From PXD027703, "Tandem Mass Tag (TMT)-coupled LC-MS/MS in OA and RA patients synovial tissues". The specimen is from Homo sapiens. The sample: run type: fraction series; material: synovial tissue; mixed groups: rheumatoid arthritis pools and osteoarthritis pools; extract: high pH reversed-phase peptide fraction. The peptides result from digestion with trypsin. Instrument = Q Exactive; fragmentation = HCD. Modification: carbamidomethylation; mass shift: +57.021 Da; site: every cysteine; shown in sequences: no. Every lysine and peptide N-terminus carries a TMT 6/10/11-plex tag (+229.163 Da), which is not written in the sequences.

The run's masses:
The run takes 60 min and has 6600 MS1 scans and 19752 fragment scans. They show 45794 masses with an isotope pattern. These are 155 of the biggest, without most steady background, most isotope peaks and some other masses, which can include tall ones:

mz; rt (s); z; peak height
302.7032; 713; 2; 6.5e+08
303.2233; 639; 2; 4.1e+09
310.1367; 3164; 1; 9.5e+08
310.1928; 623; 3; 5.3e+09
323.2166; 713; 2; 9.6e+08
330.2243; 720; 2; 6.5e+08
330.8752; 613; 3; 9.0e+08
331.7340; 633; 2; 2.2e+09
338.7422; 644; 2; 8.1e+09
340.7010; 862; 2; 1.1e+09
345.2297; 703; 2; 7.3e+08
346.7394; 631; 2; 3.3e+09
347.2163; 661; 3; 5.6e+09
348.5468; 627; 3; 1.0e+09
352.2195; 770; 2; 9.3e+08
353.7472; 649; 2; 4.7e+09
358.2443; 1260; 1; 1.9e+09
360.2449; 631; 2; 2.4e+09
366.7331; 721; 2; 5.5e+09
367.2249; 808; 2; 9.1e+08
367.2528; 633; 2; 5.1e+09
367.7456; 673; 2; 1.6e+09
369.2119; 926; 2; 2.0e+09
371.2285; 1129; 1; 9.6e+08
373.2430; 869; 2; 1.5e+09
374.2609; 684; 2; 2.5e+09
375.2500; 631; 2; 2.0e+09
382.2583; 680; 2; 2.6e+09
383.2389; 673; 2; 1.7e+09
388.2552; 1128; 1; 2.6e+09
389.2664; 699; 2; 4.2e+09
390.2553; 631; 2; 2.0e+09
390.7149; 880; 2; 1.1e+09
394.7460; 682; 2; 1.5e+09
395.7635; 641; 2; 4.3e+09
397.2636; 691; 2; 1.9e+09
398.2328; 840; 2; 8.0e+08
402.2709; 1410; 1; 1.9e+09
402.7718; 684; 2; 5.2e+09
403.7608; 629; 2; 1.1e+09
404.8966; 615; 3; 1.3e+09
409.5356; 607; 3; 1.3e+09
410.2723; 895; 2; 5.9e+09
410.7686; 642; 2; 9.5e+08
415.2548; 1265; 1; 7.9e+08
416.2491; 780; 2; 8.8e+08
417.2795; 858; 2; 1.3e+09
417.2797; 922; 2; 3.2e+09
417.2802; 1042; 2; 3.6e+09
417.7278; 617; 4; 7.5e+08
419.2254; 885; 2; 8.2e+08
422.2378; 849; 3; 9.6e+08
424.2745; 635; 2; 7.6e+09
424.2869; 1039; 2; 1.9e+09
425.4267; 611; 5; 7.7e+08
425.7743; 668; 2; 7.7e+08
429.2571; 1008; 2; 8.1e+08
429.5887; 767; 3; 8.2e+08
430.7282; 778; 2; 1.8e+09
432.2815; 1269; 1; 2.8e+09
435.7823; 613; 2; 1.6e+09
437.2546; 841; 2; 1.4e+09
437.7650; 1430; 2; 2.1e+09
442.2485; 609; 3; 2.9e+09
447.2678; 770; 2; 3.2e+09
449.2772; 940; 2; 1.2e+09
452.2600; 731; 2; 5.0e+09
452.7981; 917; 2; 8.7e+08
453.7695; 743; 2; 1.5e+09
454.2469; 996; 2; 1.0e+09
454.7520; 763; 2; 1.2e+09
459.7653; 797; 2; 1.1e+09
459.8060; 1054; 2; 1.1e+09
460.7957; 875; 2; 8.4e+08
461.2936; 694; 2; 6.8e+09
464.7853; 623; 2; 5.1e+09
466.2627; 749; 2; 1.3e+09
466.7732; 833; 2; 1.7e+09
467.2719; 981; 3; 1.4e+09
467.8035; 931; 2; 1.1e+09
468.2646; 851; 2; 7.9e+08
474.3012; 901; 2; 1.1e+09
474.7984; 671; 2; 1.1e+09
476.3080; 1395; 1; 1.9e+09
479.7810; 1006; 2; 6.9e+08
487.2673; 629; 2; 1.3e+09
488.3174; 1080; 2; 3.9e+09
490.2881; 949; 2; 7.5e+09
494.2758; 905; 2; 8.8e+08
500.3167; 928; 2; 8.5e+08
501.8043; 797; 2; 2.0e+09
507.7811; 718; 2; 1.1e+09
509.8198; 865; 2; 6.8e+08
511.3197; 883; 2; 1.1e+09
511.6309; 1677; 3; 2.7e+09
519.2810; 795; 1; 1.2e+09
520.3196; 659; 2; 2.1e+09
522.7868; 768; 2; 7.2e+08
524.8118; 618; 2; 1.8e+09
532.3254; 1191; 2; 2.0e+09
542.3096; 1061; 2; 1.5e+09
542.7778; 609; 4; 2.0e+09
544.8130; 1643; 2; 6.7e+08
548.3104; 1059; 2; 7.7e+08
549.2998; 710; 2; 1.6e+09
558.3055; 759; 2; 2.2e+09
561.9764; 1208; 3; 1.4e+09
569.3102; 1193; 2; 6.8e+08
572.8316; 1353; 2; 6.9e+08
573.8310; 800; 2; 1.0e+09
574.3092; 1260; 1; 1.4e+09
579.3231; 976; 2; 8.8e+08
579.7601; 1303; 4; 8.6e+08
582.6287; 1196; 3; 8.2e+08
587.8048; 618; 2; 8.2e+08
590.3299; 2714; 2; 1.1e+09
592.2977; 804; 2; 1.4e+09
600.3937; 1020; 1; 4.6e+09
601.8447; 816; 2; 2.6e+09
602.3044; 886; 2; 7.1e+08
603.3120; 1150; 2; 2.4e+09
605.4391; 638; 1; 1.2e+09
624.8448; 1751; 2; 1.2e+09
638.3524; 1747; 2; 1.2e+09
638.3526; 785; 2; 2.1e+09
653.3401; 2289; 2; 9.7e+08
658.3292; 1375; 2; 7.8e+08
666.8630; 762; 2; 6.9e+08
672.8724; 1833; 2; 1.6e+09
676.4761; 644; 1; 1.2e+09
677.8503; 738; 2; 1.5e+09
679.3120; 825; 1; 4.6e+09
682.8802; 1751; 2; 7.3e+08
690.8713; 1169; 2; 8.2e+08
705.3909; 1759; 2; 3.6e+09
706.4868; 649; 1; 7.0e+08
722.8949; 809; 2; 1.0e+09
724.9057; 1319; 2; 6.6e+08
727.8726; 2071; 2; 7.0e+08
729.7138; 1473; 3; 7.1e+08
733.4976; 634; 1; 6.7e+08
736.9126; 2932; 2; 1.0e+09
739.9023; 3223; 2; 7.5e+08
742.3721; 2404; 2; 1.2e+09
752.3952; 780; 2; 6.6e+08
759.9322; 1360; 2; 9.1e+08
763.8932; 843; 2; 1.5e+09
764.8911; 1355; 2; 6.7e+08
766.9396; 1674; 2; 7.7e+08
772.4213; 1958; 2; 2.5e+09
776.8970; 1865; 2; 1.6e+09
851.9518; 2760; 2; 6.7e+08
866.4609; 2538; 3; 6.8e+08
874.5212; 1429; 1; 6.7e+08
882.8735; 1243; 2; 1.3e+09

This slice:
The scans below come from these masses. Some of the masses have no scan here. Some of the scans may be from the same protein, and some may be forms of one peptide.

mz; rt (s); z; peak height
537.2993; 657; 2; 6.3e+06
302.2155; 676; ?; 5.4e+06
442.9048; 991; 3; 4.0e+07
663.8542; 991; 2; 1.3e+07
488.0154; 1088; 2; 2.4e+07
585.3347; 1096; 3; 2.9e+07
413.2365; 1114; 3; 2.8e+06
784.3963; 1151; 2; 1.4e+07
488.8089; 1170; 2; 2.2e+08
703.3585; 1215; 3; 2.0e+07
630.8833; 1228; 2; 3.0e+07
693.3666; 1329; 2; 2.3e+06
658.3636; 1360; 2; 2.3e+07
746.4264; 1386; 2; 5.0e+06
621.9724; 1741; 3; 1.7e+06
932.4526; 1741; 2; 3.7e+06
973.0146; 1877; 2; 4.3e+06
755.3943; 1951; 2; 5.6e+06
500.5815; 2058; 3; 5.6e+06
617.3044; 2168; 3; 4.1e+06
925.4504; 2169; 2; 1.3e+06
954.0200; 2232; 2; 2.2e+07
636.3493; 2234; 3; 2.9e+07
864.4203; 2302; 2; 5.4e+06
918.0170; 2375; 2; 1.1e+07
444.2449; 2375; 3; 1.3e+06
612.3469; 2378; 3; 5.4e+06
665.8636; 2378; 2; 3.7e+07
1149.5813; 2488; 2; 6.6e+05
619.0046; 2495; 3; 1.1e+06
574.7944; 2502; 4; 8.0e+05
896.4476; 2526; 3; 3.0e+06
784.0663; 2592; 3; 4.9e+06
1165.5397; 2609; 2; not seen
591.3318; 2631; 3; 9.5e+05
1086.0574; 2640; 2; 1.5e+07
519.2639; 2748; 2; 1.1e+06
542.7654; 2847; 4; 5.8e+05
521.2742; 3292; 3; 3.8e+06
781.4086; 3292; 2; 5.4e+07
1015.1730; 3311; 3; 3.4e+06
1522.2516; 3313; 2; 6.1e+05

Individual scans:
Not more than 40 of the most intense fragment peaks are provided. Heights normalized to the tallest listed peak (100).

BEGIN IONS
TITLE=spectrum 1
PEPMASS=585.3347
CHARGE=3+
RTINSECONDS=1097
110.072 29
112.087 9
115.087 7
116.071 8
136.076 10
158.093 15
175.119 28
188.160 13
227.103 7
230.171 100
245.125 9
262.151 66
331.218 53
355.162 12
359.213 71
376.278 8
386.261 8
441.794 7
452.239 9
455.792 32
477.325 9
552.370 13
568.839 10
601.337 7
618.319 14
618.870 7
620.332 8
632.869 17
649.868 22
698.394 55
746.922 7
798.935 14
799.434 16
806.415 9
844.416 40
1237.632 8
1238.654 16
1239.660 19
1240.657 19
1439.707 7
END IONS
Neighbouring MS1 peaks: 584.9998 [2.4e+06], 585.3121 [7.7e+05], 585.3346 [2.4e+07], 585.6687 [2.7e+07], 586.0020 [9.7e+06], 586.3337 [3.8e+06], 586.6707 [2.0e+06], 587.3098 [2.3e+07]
Likeliest peptide: EPPKPEQVESR (confident, 99%)
Marked peaks: y1 175.119 | y2 262.151 | y5 618.319 | y7 844.416 | y8^2 601.337 | y9^2 649.868 | y10^2 698.394 | b1 359.213 | b4^2 455.792 | b6^2 568.839 | b7^2 632.869 | b9^2 746.922 | y1-NH3 158.093 | y2-NH3 245.125 | a1 331.218 | internal PE 227.103 | internal PEQ 355.162 | internal PPK 552.370 | immonium R-NH3 112.087 | tag ion 230.171

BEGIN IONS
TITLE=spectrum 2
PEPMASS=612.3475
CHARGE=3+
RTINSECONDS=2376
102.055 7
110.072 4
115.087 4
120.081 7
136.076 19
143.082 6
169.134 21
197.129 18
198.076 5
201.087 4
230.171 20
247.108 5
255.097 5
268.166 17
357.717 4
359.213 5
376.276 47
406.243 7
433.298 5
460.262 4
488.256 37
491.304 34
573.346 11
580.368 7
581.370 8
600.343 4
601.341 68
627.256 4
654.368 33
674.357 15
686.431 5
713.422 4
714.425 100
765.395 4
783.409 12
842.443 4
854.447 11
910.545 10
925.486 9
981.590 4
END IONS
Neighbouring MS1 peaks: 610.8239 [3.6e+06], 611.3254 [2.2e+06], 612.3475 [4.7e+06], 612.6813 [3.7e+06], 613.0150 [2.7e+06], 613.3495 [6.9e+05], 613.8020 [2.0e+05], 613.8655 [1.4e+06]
Likeliest peptide: EEIIPVAAEYDK (confident, 99%)
Marked peaks: y1 376.276 | y2 491.304 | y3 654.368 | y4 783.409 | y5 854.447 | y6 925.486 | b1 359.213 | b2 488.256 | b3 601.341 | b4 714.425 | b6 910.545 | b7 981.590 | y4-H2O 765.395 | a2 460.262 | a3 573.346 | a4 686.431 | internal AA-CO 115.087 | internal AA 143.082 | internal PV-CO 169.134 | internal PV 197.129 | internal AE 201.087 | internal PVA 268.166 | immonium E 102.055 | immonium Y 136.076 | tag ion 230.171

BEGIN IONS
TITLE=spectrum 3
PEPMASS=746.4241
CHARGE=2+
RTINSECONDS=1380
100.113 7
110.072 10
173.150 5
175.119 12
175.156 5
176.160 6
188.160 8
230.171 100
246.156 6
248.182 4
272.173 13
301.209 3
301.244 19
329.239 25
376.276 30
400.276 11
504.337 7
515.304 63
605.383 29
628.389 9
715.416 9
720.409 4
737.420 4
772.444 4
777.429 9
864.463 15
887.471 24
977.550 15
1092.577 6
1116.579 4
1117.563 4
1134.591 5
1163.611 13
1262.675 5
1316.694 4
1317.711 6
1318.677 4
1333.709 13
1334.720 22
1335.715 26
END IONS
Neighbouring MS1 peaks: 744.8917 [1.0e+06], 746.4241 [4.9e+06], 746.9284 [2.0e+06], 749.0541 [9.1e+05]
Likeliest peptide: VADISGDTQK (confident, 99%)
Marked peaks: y1 376.276 | y2 504.337 | y3 605.383 | y4 720.409 | y5 777.429 | y6 864.463 | y7 977.550 | y8 1092.577 | y9 1163.611 | b1 329.239 | b2 400.276 | b3 515.304 | b4 628.389 | b5 715.416 | b6 772.444 | b7 887.471 | b9 1116.579 | a1 301.244 | precursor-H2O^2 737.420 | tag ion 230.171

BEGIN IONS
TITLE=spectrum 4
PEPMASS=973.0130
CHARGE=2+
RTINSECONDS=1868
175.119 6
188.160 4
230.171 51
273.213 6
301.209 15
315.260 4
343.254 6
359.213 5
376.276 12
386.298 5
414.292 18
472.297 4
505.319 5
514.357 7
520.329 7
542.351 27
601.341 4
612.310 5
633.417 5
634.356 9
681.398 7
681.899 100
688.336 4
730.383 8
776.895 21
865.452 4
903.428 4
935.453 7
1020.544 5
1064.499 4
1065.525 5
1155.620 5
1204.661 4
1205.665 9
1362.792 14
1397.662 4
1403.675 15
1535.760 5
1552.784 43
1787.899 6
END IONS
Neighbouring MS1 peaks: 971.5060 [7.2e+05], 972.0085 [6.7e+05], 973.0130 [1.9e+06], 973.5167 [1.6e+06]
Likeliest peptide: ALQPLEEGEDEEK (confident, 99%)
Marked peaks: y1 376.276 | y2 505.319 | y3 634.356 | y6 935.453 | y7 1064.499 | y10 1403.675 | b1 301.209 | b2 414.292 | b3 542.351 | a1 273.213 | a2 386.298 | a3 514.357 | tag ion 230.171

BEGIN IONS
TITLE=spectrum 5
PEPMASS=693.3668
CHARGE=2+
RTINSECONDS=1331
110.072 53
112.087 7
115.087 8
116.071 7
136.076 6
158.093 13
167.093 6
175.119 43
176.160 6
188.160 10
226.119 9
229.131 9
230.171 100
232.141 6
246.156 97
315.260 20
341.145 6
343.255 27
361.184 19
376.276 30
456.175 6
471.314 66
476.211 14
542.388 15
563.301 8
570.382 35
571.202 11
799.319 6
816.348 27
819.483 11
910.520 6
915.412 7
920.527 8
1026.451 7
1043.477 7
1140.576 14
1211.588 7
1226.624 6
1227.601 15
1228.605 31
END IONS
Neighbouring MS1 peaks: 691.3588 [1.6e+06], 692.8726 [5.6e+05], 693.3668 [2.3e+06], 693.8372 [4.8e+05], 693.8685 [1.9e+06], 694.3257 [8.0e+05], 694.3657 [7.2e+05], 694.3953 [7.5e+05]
Likeliest peptide: IQVPQDDDAR (confident, 99%)
Marked peaks: y1 175.119 | y2 246.156 | y3 361.184 | y4 476.211 | y7 816.348 | y8 915.412 | y9 1043.477 | b1 343.255 | b2 471.314 | b3 570.382 | b6 910.520 | b8 1140.576 | y1-NH3 158.093 | y2-NH3 229.131 | y7-NH3 799.319 | y9-NH3 1026.451 | a1 315.260 | a3 542.388 | internal PQ 226.119 | internal PQD 341.145 | internal PQDD 456.175 | internal PQDDD 571.202 | immonium R-NH3 112.087 | tag ion 230.171

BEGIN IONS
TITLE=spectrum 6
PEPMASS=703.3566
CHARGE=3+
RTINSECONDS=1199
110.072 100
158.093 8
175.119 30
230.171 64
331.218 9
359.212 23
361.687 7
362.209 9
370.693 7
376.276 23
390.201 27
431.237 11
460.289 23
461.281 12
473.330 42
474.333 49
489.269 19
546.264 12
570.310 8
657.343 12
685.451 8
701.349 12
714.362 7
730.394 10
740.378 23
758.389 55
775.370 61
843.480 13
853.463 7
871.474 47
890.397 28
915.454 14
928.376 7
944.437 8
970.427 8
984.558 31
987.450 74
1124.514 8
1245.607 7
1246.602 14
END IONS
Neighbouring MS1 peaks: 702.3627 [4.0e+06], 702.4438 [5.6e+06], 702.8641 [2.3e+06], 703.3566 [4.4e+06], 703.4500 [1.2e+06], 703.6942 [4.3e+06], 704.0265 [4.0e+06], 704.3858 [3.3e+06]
Likeliest peptide: EPNSTILHPN[Deamidated]GGTEQGAR (confident, 99%)
Marked peaks: y1 175.119 | y4 431.237 | y8 775.370 | y9 890.397 | y10 987.450 | y11 1124.514 | b1 359.212 | b3 570.310 | b4 657.343 | b5 758.389 | b6 871.474 | b7 984.558 | y1-NH3 158.093 | y10-NH3 970.427 | b5-H2O 740.378 | b6-H2O 853.463 | a1 331.218 | a5 730.394 | a6 843.480 | immonium H 110.072 | tag ion 230.171

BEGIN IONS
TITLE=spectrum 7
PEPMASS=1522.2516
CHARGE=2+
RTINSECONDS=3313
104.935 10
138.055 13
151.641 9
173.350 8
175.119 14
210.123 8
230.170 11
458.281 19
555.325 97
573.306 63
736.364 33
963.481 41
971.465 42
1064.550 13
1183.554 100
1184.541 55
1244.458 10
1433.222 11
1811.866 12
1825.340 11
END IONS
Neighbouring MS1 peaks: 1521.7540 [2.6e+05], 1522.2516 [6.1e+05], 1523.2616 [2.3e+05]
Likeliest peptide: LDDYLNTPLLDEIDPDSAEEPPVSR with an M+1 precursor (fairly confident, 90%)
Marked peaks: y1 175.119 | y5 555.325 | y9 971.465 | y11 1183.554 | b2 458.281 | b3 573.306 | b4 736.364 | b6 963.481 | b7 1064.550 | tag ion 230.170

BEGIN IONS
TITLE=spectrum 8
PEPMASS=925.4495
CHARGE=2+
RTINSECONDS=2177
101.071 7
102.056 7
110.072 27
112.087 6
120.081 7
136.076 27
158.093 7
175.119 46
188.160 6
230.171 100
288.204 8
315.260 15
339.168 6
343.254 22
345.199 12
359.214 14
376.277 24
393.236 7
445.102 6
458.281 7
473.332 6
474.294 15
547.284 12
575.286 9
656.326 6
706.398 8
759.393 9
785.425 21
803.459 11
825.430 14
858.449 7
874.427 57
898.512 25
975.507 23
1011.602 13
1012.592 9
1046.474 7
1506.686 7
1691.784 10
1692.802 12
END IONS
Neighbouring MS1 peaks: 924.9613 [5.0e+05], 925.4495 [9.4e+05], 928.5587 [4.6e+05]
Likeliest peptide: DLEHSLQMEAYER (fairly confident, 90%)
Marked peaks: y1 175.119 | b1 345.199 | b2 458.281 | y1-NH3 158.093 | immonium Q 101.071 | immonium E 102.056 | immonium H 110.072 | immonium R-NH3 112.087 | immonium Y 136.076 | tag ion 230.171

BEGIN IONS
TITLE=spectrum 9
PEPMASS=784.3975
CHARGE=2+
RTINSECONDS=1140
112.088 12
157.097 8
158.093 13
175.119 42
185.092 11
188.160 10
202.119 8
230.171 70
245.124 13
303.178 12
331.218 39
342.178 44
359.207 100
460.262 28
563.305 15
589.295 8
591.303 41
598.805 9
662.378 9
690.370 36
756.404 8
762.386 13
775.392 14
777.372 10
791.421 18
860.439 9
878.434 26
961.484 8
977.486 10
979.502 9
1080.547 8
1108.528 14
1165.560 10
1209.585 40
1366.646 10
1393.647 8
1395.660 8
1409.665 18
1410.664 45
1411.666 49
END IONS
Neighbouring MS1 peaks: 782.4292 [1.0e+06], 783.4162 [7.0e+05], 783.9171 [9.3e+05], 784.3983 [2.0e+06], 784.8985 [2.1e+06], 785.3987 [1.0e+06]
Likeliest peptide: ETMVTSTTEPSR (confident, 99%)
Marked peaks: y1 175.119 | y5 589.295 | y7 777.372 | y9 977.486 | y10 1108.528 | b1 359.207 | b2 460.262 | b3 591.303 | b4 690.370 | b5 791.421 | b6 878.434 | b7 979.502 | b8 1080.547 | b9 1209.585 | b11 1393.647 | y1-NH3 158.093 | y2-NH3 245.124 | y3-NH3 342.178 | b6-H2O 860.439 | b7-H2O 961.484 | a1 331.218 | a3 563.305 | a4 662.378 | precursor-H2O^2 775.392 | internal PS-CO 157.097 | internal PS 185.092 | immonium R-NH3 112.088 | tag ion 230.171

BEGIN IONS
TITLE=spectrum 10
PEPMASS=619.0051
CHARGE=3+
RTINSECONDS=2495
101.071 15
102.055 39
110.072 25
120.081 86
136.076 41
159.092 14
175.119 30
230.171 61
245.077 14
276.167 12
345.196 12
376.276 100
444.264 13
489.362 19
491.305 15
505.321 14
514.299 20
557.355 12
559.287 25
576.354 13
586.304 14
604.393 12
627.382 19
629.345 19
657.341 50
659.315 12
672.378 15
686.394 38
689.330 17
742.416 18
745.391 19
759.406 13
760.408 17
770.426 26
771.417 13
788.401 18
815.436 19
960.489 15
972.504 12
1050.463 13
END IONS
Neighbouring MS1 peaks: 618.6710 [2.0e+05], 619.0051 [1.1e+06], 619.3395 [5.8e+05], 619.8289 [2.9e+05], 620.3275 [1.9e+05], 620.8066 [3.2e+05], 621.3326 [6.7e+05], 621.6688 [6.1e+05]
Likeliest peptide: GEP[Oxidation]GAILTEDIPLER (leaning, 70%); else another sequence or form (doubtful, 30%)
Marked peaks: y1 175.119 | y4 514.299 | y5 627.382 | y6 742.416 | y8 972.504 | b4 586.304 | b5 657.341 | b6 770.426 | a5 629.345 | immonium E 102.055 | tag ion 230.171

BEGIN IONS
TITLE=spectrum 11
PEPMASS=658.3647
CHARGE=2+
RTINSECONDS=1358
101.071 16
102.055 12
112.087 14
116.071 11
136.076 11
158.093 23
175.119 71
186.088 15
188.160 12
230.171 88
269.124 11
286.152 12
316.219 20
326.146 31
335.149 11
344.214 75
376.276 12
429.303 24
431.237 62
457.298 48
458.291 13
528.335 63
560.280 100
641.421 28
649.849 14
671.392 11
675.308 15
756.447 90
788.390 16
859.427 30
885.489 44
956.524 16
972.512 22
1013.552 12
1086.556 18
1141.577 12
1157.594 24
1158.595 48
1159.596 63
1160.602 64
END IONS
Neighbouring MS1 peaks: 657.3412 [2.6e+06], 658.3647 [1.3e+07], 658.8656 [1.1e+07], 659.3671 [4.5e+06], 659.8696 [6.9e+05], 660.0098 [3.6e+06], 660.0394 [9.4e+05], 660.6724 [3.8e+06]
Likeliest peptide: NLALDEAGQR (confident, 99%)
Marked peaks: y1 175.119 | y4 431.237 | y5 560.280 | y6 675.308 | y7 788.390 | y8 859.427 | y9 972.512 | b1 344.214 | b2 457.298 | b3 528.335 | b4 641.421 | b5 756.447 | b6 885.489 | b7 956.524 | b8 1013.552 | y1-NH3 158.093 | y2-NH3 286.152 | a1 316.219 | a2 429.303 | precursor-NH3^2 649.849 | internal GQ 186.088 | immonium Q 101.071 | immonium E 102.055 | immonium R-NH3 112.087 | tag ion 230.171

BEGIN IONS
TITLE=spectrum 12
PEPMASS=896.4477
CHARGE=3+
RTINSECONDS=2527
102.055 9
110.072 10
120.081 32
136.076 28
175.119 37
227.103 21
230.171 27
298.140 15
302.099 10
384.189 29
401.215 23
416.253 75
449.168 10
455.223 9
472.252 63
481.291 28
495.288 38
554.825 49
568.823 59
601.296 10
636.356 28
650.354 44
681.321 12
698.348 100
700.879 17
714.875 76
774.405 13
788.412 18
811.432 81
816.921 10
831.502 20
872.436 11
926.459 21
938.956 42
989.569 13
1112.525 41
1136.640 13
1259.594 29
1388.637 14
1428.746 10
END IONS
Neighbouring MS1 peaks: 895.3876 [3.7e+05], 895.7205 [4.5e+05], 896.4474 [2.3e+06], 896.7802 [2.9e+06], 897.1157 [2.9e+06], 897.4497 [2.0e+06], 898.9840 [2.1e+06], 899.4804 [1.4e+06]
Likeliest peptide: KEDGTFYEFGEDIPEAPER (confident, 99%)
Marked peaks: y1 175.119 | y3 401.215 | y4 472.252 | y5 601.296 | y6 698.348 | y7 811.432 | y8 926.459 | y10 1112.525 | y11 1259.594 | y12 1388.637 | b3 831.502 | b3^2 416.253 | b5 989.569 | b5^2 495.288 | b6 1136.640 | b6^2 568.823 | b7^2 650.354 | b8 1428.746 | b8^2 714.875 | b9^2 788.412 | b10^2 816.921 | b12^2 938.956 | y3-NH3 384.189 | y4-NH3 455.223 | y6-NH3 681.321 | b11-H2O^2 872.436 | internal PE 227.103 | internal PEA 298.140 | internal EDG 302.099 | internal FGED 449.168 | immonium E 102.055 | immonium F 120.081 | immonium Y 136.076 | tag ion 230.171

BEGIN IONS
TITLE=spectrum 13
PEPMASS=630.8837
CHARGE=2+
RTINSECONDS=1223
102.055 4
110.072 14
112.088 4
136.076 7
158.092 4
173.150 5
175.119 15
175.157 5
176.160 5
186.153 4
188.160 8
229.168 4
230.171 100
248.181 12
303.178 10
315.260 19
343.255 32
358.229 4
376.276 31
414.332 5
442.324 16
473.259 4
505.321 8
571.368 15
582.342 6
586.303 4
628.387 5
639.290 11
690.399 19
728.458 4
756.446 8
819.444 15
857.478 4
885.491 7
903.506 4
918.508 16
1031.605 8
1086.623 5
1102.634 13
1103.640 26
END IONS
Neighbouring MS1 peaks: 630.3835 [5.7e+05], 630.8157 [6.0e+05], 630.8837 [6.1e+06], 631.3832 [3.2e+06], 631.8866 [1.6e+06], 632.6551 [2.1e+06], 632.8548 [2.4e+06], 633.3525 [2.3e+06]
Likeliest peptide: LVEGQEK (confident, 99%)
Marked peaks: y1 376.276 | y2 505.321 | y4 690.399 | y5 819.444 | y6 918.508 | b1 343.255 | b2 442.324 | b3 571.368 | b4 628.387 | b5 756.446 | b6 885.491 | a1 315.260 | a2 414.332 | immonium E 102.055 | tag ion 230.171

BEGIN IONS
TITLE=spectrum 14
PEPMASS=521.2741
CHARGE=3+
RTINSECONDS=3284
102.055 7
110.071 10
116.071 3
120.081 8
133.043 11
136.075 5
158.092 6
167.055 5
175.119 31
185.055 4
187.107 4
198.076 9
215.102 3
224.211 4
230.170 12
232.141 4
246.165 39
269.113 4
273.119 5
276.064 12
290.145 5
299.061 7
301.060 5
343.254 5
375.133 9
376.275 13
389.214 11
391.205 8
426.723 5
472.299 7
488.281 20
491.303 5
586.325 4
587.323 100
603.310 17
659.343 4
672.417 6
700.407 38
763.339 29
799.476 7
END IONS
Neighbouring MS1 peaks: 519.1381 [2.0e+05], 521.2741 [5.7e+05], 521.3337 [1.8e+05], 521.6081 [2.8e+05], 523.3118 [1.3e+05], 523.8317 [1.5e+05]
Likeliest peptide: LEDLVCDVVDR (confident, 99%)
Marked peaks: y1 175.119 | y2 290.145 | y3 389.214 | y4 488.281 | y5 603.310 | y6 763.339 | b1 343.254 | b2 472.299 | b3 587.323 | b4 700.407 | b5 799.476 | y1-NH3 158.092 | y2-NH3 273.119 | a4 672.417 | internal DV-CO 187.107 | internal DV 215.102 | internal CD 276.064 | internal VCD 375.133 | immonium E 102.055 | immonium C(cam) 133.043 | tag ion 230.170

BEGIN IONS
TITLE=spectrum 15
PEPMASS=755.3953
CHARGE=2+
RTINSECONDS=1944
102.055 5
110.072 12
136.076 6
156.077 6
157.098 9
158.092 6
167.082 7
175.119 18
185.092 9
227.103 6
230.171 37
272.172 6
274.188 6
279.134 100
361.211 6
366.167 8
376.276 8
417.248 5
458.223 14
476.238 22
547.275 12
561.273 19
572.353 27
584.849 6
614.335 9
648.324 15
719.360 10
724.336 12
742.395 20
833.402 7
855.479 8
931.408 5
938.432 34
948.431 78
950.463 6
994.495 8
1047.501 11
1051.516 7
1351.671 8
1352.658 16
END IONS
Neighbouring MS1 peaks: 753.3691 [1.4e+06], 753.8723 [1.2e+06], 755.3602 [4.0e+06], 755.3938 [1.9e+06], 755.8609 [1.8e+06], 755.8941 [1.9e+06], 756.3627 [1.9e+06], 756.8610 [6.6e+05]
Likeliest peptide: SEDYVDIVQGR (confident, 99%)
Marked peaks: y1 175.119 | y5 572.353 | b3 561.273 | b4 724.336 | b6 938.432 | b7 1051.516 | y1-NH3 158.092 | immonium E 102.055 | immonium Y 136.076 | tag ion 230.171

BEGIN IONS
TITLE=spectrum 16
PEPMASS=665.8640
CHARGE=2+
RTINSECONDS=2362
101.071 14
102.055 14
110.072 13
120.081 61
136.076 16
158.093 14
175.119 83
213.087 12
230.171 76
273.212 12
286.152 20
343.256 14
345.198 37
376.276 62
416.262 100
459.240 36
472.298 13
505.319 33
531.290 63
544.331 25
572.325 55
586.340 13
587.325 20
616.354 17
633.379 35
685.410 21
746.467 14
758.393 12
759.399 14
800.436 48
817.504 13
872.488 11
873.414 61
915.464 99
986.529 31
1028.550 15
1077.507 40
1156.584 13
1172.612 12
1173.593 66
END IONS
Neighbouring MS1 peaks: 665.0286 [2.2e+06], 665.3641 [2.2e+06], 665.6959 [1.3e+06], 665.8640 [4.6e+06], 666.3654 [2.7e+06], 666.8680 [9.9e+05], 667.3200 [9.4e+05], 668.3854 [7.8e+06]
Likeliest peptide: DNLLDDLQR (confident, 99%)
Marked peaks: y1 175.119 | y3 416.262 | y4 531.290 | y6 759.399 | y7 872.488 | y8 986.529 | b1 345.198 | b2 459.240 | b3 572.325 | b4 685.410 | b5 800.436 | b6 915.464 | b7 1028.550 | y1-NH3 158.093 | y2-NH3 286.152 | a3 544.331 | immonium Q 101.071 | tag ion 230.171
Another precursor seems to contribute: IEDGNDFGVAIQEK (3+, m/z 665.03): y1 376.276 | b2 472.298 | y2 505.319 | b3 587.325 | y3 633.379 | y4 746.467 | b5 758.393 | y5 817.504 | b6 873.414 | b8 1077.507

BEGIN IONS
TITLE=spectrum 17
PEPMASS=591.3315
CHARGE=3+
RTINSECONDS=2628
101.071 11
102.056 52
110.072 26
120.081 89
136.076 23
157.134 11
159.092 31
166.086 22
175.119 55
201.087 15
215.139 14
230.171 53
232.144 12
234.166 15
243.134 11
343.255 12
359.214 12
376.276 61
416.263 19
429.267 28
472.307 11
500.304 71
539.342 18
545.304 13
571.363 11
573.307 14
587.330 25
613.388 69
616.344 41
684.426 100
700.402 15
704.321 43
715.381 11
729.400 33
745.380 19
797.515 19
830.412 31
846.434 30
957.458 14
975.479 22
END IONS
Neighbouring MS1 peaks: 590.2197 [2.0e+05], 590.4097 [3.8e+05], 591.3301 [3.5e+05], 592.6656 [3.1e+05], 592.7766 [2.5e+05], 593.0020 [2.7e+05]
Likeliest peptide: AQALAIETEAELQR (confident, 99%)
Marked peaks: y1 175.119 | y3 416.263 | y4 545.304 | y5 616.344 | y6 745.380 | y7 846.434 | y8 975.479 | b2 429.267 | b3 500.304 | b4 613.388 | b5 684.426 | b6 797.515 | y8-H2O 957.458 | a3 472.307 | internal EA 201.087 | internal IE-CO 215.139 | internal IE 243.134 | immonium Q 101.071 | immonium E 102.056 | tag ion 230.171

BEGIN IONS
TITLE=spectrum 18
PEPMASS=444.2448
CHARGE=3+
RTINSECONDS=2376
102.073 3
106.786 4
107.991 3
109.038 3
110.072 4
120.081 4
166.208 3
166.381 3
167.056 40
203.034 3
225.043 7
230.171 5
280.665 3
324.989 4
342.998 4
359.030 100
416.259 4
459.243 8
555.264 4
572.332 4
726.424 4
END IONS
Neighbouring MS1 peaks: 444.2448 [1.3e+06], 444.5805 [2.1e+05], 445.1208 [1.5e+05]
The same neutral mass as scan 16, at another charge and at about the same time. The peaks in common include that scan's b2, b3 and y3.
Likeliest peptide: DNLLDDLQR (fairly confident, 90%)
Marked peaks: y3 416.259 | b2 459.243 | b3 572.332 | tag ion 230.171

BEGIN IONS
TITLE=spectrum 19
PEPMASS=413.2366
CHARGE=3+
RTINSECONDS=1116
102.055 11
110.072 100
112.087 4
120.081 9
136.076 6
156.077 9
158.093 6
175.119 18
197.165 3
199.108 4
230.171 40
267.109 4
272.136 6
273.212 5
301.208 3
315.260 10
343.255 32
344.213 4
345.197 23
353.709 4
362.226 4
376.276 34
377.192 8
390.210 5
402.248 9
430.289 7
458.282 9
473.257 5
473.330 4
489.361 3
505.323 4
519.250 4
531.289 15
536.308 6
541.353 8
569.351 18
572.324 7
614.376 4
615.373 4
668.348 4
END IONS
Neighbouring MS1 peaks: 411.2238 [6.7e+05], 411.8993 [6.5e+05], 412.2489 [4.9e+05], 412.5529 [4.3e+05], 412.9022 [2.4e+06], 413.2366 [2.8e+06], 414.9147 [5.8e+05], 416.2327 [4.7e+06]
Likeliest peptide: no peptide assigned

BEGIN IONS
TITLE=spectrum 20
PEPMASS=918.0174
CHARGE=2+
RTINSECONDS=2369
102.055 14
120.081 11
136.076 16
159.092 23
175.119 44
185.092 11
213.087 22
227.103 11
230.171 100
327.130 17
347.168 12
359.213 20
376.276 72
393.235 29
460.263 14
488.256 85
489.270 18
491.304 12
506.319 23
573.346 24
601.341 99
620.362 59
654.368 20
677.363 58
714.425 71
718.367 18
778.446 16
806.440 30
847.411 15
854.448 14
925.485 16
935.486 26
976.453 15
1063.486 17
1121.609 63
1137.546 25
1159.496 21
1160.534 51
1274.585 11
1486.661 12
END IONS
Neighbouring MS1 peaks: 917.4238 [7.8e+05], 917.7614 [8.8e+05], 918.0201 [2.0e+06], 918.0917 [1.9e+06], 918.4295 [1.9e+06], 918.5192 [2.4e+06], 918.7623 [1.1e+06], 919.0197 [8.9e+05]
The same neutral mass as scan 2, at another charge and at about the same time. Shared peaks include scan 2's b2, b3, b4, y1, y2, y3, y5 and y6.
Likeliest peptide: EEIIPVAAEYDK (confident, 99%)
Marked peaks: y1 376.276 | y2 491.304 | y3 654.368 | y5 854.448 | y6 925.485 | y8 1121.609 | b1 359.213 | b2 488.256 | b3 601.341 | b4 714.425 | a2 460.263 | a3 573.346 | immonium E 102.055 | immonium Y 136.076 | tag ion 230.171

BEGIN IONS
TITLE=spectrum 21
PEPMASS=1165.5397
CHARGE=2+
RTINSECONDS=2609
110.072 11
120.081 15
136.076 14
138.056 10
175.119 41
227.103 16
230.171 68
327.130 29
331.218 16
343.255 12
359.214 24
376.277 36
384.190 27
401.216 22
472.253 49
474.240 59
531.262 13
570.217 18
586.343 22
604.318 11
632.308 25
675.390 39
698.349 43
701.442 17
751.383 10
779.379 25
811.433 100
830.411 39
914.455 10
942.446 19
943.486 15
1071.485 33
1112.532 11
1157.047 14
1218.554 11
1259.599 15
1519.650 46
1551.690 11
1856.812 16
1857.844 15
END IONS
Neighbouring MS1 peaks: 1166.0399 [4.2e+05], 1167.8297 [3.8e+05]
Compared with scan 12, the neutral mass is about 357.26 Da lighter. The peaks in common include scan 12's y1, y3, y4, y6, y7, y10 and y11. Shifted by that mass: that scan's b3 to 474.240 (b2 here), b5 to 632.308 (b4 here), b6 to 779.379 (b5 here), b8 to 1071.485 (b7 here).
Likeliest peptide: EDGTFYEFGEDIPEAPER (confident, 99%)
Marked peaks: y1 175.119 | y3 401.216 | y4 472.253 | y6 698.349 | y7 811.433 | y10 1112.532 | y11 1259.599 | y13 1551.690 | b1 359.214 | b2 474.240 | b3 531.262 | b4 632.308 | b5 779.379 | b6 942.446 | b7 1071.485 | b8 1218.554 | b11 1519.650 | y3-NH3 384.190 | a1 331.218 | a4 604.318 | a5 751.383 | internal PE 227.103 | immonium F 120.081 | immonium Y 136.076 | tag ion 230.171

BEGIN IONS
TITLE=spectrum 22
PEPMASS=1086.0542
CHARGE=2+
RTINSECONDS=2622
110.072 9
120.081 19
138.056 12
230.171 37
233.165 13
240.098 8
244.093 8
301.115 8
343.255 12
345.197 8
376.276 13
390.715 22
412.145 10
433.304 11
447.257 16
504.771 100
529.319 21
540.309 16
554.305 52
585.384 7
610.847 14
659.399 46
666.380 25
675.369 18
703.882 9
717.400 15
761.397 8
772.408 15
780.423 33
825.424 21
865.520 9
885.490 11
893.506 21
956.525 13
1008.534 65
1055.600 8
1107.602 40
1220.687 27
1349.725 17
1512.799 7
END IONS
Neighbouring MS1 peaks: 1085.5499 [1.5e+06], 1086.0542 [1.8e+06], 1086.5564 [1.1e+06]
Likeliest peptide: LDAENAIVHM[Oxidation]GGQ[Deamidated]WLGGR with an M+1 precursor (doubtful, 30%); else LDAENAIVHM[Oxidation]GGQWLGGR with an M+2 precursor (doubtful, 25%); else another sequence or form (tentative, 45%)
Marked peaks (first sequence): b1 343.255 | b3 529.319 | b5 772.408 | b7 956.525 | b8 1055.600 | b6-H2O 825.424 | immonium H 110.072 | tag ion 230.171

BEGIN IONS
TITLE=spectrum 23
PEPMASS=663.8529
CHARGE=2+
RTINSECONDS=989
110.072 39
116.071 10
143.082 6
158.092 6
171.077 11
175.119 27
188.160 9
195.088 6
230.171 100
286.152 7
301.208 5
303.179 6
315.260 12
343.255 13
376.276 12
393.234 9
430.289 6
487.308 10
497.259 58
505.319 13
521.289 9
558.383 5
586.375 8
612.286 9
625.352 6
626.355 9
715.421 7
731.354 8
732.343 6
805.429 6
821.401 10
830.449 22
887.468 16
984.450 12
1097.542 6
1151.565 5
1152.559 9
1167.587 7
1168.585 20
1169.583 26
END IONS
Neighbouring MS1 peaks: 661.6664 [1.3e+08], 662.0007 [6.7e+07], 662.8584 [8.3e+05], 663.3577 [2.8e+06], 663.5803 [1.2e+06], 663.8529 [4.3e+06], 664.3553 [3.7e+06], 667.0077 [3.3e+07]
Likeliest peptide: LSGVEDGHQR (confident, 99%)
Marked peaks: y1 175.119 | y2 303.179 | y4 497.259 | y5 612.286 | y9 984.450 | b1 343.255 | b2 430.289 | b3 487.308 | b4 586.375 | b5 715.421 | b6 830.449 | b7 887.468 | y1-NH3 158.092 | y2-NH3 286.152 | a1 315.260 | a4 558.383 | internal GH 195.088 | immonium H 110.072 | tag ion 230.171

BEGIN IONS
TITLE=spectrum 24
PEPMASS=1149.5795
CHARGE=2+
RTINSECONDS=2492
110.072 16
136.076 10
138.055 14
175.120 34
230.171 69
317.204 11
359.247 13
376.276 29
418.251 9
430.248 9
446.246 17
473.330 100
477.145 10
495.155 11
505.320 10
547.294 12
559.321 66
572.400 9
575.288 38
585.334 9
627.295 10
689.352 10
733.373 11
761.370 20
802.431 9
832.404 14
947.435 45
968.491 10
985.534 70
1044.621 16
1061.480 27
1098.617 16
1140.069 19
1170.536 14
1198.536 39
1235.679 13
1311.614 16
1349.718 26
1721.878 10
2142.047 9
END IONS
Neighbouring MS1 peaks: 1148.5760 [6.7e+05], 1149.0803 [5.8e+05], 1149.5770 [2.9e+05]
Likeliest peptide: SEEWADNHLPLTDAELAR with an M+2 precursor (confident, 99%)
Marked peaks: y1 175.120 | y5 559.321 | y9 985.534 | y10 1098.617 | y11 1235.679 | y12 1349.718 | y15 1721.878 | b1 317.204 | b2 446.246 | b3 575.288 | b4 761.370 | b5 832.404 | b6 947.435 | b7 1061.480 | b8 1198.536 | b9 1311.614 | a2 418.251 | a3 547.294 | a4 733.373 | a8 1170.536 | precursor-NH3^2 1140.069 | immonium H 110.072 | tag ion 230.171

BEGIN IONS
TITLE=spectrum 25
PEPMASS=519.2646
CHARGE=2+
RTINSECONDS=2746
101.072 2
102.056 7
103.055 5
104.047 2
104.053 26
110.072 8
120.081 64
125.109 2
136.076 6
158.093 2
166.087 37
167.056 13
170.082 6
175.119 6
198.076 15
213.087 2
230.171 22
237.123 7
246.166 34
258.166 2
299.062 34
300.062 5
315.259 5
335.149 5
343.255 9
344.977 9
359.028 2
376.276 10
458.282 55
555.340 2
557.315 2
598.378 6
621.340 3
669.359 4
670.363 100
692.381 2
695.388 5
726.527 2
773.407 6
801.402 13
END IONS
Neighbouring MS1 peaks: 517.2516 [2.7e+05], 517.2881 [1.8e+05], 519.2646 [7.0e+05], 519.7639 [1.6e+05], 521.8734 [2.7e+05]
Likeliest peptide: LDPDMAF (confident, 98%)
Marked peaks: y1 166.087 | y2 237.123 | b1 343.255 | b2 458.282 | b3 555.340 | b4 670.363 | b5 801.402 | a1 315.259 | a5 773.407 | internal DP 213.087 | immonium M 104.053 | immonium F 120.081 | tag ion 230.171

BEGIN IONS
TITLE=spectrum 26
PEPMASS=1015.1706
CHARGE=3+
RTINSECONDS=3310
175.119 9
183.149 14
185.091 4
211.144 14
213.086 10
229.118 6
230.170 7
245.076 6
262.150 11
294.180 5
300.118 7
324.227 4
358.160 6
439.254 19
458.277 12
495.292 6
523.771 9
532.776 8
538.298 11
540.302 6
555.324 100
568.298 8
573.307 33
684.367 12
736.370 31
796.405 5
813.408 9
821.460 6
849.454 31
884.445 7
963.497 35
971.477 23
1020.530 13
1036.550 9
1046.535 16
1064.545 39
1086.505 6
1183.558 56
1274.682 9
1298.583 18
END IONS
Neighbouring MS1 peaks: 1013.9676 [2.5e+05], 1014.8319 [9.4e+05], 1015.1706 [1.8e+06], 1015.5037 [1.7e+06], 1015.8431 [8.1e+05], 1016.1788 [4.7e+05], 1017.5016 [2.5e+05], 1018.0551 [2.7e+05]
Likeliest peptide: LDDYLNTPLLDEIDPDSAEEPPVSR with an M+1 precursor (confident, 99%)
Marked peaks: y1 175.119 | y2 262.150 | y5 555.324 | y6 684.367 | y7 813.408 | y8 884.445 | y9 971.477 | y10 1086.505 | y11 1183.558 | y12 1298.583 | b2 458.277 | b3 573.307 | b4 736.370 | b5 849.454 | b6 963.497 | b7 1064.545 | b9 1274.682 | y5-NH3 538.298 | b7-H2O 1046.535 | a5 821.460 | a7 1036.550 | internal PL-CO 183.149 | internal DP-CO 185.091 | internal PL 211.144 | internal DP 213.086 | internal LD 229.118 | internal DE 245.076 | internal PPV 294.180 | internal PDS 300.118 | internal PLL 324.227 | internal LDE 358.160 | internal PLLD 439.254 | internal PLLDE 568.298 | tag ion 230.170

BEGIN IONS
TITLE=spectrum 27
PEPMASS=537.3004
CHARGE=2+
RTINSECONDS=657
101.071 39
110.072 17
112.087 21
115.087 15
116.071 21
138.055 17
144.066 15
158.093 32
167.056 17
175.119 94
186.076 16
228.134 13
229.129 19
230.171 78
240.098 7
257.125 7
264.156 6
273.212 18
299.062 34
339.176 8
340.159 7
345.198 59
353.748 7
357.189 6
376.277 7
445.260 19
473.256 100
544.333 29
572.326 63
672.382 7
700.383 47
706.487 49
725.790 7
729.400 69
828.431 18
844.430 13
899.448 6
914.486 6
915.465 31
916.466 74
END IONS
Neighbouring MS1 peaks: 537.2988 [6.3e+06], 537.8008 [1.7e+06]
Likeliest peptide: DQVQQAR (confident, 99%)
Marked peaks: y1 175.119 | y6 729.400 | b1 345.198 | b2 473.256 | b3 572.326 | b4 700.383 | y1-NH3 158.093 | y2-NH3 229.129 | y3-NH3 357.189 | a2 445.260 | a3 544.333 | internal QV 228.134 | internal QQ 257.125 | immonium Q 101.071 | immonium R-NH3 112.087 | tag ion 230.171

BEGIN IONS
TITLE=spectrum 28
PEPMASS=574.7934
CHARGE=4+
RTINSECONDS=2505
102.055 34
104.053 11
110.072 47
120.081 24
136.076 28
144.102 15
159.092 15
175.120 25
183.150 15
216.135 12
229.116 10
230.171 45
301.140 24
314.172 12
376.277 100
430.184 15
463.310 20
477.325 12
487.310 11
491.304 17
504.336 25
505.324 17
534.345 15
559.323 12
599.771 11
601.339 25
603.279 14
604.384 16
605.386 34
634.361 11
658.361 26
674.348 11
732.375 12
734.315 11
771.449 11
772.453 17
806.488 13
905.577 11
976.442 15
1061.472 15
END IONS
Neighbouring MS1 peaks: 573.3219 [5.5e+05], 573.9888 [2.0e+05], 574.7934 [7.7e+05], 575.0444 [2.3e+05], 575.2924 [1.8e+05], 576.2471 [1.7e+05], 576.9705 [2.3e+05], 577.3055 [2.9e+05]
Likeliest peptide: SEEWADNHLPLTDAELAR (fairly confident, 90%)
Marked peaks: y1 175.120 | y5 559.323 | y6 674.348 | b7 1061.472 | b8^2 599.771 | immonium E 102.055 | immonium H 110.072 | immonium W 159.092 | tag ion 230.171

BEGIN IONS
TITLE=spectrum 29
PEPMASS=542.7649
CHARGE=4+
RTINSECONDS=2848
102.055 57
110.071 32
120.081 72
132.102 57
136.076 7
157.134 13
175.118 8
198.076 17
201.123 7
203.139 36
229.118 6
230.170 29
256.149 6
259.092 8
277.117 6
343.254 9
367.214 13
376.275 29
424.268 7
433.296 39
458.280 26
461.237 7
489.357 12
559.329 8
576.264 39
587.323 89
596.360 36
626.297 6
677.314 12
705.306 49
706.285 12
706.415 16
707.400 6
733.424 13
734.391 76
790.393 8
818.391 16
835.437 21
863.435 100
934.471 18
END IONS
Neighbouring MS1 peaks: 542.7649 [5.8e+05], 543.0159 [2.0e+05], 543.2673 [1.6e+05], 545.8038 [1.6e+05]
Likeliest peptide: ACDELVEEMEHYGK (confident, 99%)
Marked peaks: y1 376.275 | y2 433.296 | y3 596.360 | y4 733.424 | y4^2 367.214 | y8^2 626.297 | b2 461.237 | b3 576.264 | b4 705.306 | b5 818.391 | a4 677.314 | a5 790.393 | immonium E 102.055 | immonium H 110.071 | immonium Y 136.076 | tag ion 230.170

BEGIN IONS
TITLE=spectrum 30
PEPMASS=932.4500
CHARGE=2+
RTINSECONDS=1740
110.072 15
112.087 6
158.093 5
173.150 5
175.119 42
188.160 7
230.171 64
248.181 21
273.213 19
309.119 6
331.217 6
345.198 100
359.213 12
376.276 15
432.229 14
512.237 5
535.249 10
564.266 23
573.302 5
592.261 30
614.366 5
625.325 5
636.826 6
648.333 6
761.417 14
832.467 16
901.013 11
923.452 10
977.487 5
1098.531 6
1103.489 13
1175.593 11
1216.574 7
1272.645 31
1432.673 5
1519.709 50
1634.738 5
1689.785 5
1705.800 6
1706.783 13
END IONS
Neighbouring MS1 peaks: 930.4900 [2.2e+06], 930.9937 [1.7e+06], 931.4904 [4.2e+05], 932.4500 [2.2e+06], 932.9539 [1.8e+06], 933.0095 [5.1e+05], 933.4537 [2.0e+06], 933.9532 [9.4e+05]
Likeliest peptide: N[Deamidated]SCPPTSELLGTSDR (confident, 99%)
Marked peaks: y1 175.119 | y5 535.249 | y6 648.333 | y7 761.417 | y9 977.487 | y11 1175.593 | y12 1272.645 | y12^2 636.826 | y13 1432.673 | y14 1519.709 | b1 345.198 | b2 432.229 | b3 592.261 | b8 1103.489 | b9 1216.574 | b14 1689.785 | y1-NH3 158.093 | a3 564.266 | precursor-H2O^2 923.452 | internal PPTSE 512.237 | internal PPTSEL 625.325 | immonium R-NH3 112.087 | tag ion 230.171

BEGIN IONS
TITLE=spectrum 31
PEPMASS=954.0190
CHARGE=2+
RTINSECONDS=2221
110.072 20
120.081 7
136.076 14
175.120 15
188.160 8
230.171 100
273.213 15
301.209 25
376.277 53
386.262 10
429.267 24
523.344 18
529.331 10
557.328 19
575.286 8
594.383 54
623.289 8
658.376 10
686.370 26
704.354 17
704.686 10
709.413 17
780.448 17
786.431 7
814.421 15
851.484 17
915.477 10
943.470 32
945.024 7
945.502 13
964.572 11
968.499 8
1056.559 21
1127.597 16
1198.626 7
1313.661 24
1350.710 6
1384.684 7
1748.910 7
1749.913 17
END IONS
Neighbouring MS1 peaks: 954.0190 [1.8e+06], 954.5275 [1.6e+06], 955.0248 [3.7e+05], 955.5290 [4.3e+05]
Likeliest peptide: AQQEQELAADAFK (confident, 99%)
Marked peaks: y1 376.277 | y2 523.344 | y3 594.383 | y4 709.413 | y5 780.448 | y6 851.484 | y7 964.572 | y10 1350.710 | b1 301.209 | b2 429.267 | b3 557.328 | b4 686.370 | b5 814.421 | b6 943.470 | b7 1056.559 | b8 1127.597 | b9 1198.626 | b10 1313.661 | b11 1384.684 | a1 273.213 | a3 529.331 | a4 658.376 | a5 786.431 | a6 915.477 | precursor-H2O^2 945.024 | precursor-NH3^2 945.502 | immonium F 120.081 | tag ion 230.171

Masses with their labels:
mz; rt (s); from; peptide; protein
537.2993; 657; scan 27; DQVQQAR; PLIN3
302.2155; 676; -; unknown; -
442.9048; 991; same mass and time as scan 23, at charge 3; LSGVEDGHQR; COL15A1
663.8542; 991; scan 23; LSGVEDGHQR; COL15A1
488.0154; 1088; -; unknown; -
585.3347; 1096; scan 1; EPPKPEQVESR; PLIN3
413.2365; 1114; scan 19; unknown; -
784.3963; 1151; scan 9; ETMVTSTTEPSR; PRKCSH
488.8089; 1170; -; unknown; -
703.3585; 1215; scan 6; EPNSTILHPN[Deamidated]GGTEQGAR; CYBRD1
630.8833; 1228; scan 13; LVEGQEK; PLIN3
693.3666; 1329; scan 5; IQVPQDDDAR; SND1
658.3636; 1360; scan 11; NLALDEAGQR; CYBRD1
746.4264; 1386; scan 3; VADISGDTQK; SND1
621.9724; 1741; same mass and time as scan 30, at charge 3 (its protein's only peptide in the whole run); N[Deamidated]SCPPTSELLGTSDR; GPX3 (rests on one peptide)
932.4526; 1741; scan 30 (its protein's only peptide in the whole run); N[Deamidated]SCPPTSELLGTSDR; GPX3 (rests on one peptide)
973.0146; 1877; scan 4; ALQPLEEGEDEEK; MVP
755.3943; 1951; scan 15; SEDYVDIVQGR; PLOD1
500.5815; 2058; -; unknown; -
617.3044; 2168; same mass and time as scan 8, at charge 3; DLEHSLQMEAYER; CDC42BPB
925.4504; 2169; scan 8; DLEHSLQMEAYER; CDC42BPB
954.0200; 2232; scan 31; AQQEQELAADAFK; PRKCSH
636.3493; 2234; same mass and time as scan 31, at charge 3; AQQEQELAADAFK; PRKCSH
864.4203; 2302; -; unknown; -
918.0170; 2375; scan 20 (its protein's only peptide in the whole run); EEIIPVAAEYDK; ACADM (rests on one peptide)
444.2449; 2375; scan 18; DNLLDDLQR; DES
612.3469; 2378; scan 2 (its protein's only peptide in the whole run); EEIIPVAAEYDK; ACADM (rests on one peptide)
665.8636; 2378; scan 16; DNLLDDLQR; DES
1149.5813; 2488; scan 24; SEEWADNHLPLTDAELAR with an M+2 precursor; PLIN3
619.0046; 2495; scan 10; GEP[Oxidation]GAILTEDIPLER (uncertain); COL15A1, if the peptide is right
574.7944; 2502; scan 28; SEEWADNHLPLTDAELAR; PLIN3
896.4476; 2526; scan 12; KEDGTFYEFGEDIPEAPER; NARS1
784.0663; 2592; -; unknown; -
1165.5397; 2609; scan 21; EDGTFYEFGEDIPEAPER; NARS1
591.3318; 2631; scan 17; AQALAIETEAELQR; MVP
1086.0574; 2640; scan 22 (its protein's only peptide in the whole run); LDAENAIVHM[Oxidation]GGQ[Deamidated]WLGGR with an M+1 precursor (only a guess); TIAL1, if the peptide is right (rests on one peptide)
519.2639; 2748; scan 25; LDPDMAF; PLOD1
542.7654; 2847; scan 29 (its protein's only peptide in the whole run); ACDELVEEMEHYGK; PLOD2 (rests on one peptide)
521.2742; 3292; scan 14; LEDLVCDVVDR; NARS1
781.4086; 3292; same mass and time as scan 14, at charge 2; LEDLVCDVVDR; NARS1
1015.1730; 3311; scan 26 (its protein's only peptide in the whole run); LDDYLNTPLLDEIDPDSAEEPPVSR with an M+1 precursor; CLIC2 (rests on one peptide)
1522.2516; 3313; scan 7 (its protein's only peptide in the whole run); LDDYLNTPLLDEIDPDSAEEPPVSR with an M+1 precursor; CLIC2 (rests on one peptide)

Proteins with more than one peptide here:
- Scans 1, 13, 24, 27 and 28: 4 peptides of Perilipin-3 (PLIN3, O60664). These scans cover residues 196-213, 290-296, 315-325 and 357-363 of its 434 residues.
- Scans 3 and 5: 2 peptides of Staphylococcal nuclease domain-containing protein 1 (SND1, Q7KZF4). These scans cover residues 504-513 and 801-810 of its 910 residues.
- Scans 4 and 17: 2 peptides of Major vault protein (MVP, Q14764). These scans cover residues 336-348 and 748-761 of its 893 residues.
- Scans 6 and 11: 2 peptides of Plasma membrane ascorbate-dependent reductase CYBRD1 (CYBRD1, Q53TN4). These scans cover residues 229-246 and 274-283 of its 286 residues.
- Scans 9 and 31: 2 peptides of Glucosidase 2 subunit beta (PRKCSH, P14314). These scans cover residues 207-219 and 488-499 of its 528 residues.
- Scans 12, 14 and 21: 3 peptides of Asparagine--tRNA ligase, cytoplasmic (NARS1, O43776). These scans cover residues 354-364 and 407-425 of its 548 residues.
- Scans 15 and 25: 2 peptides of Procollagen-lysine,2-oxoglutarate 5-dioxygenase 1 (PLOD1, Q02809). These scans cover residues 431-441 and 477-483 of its 727 residues.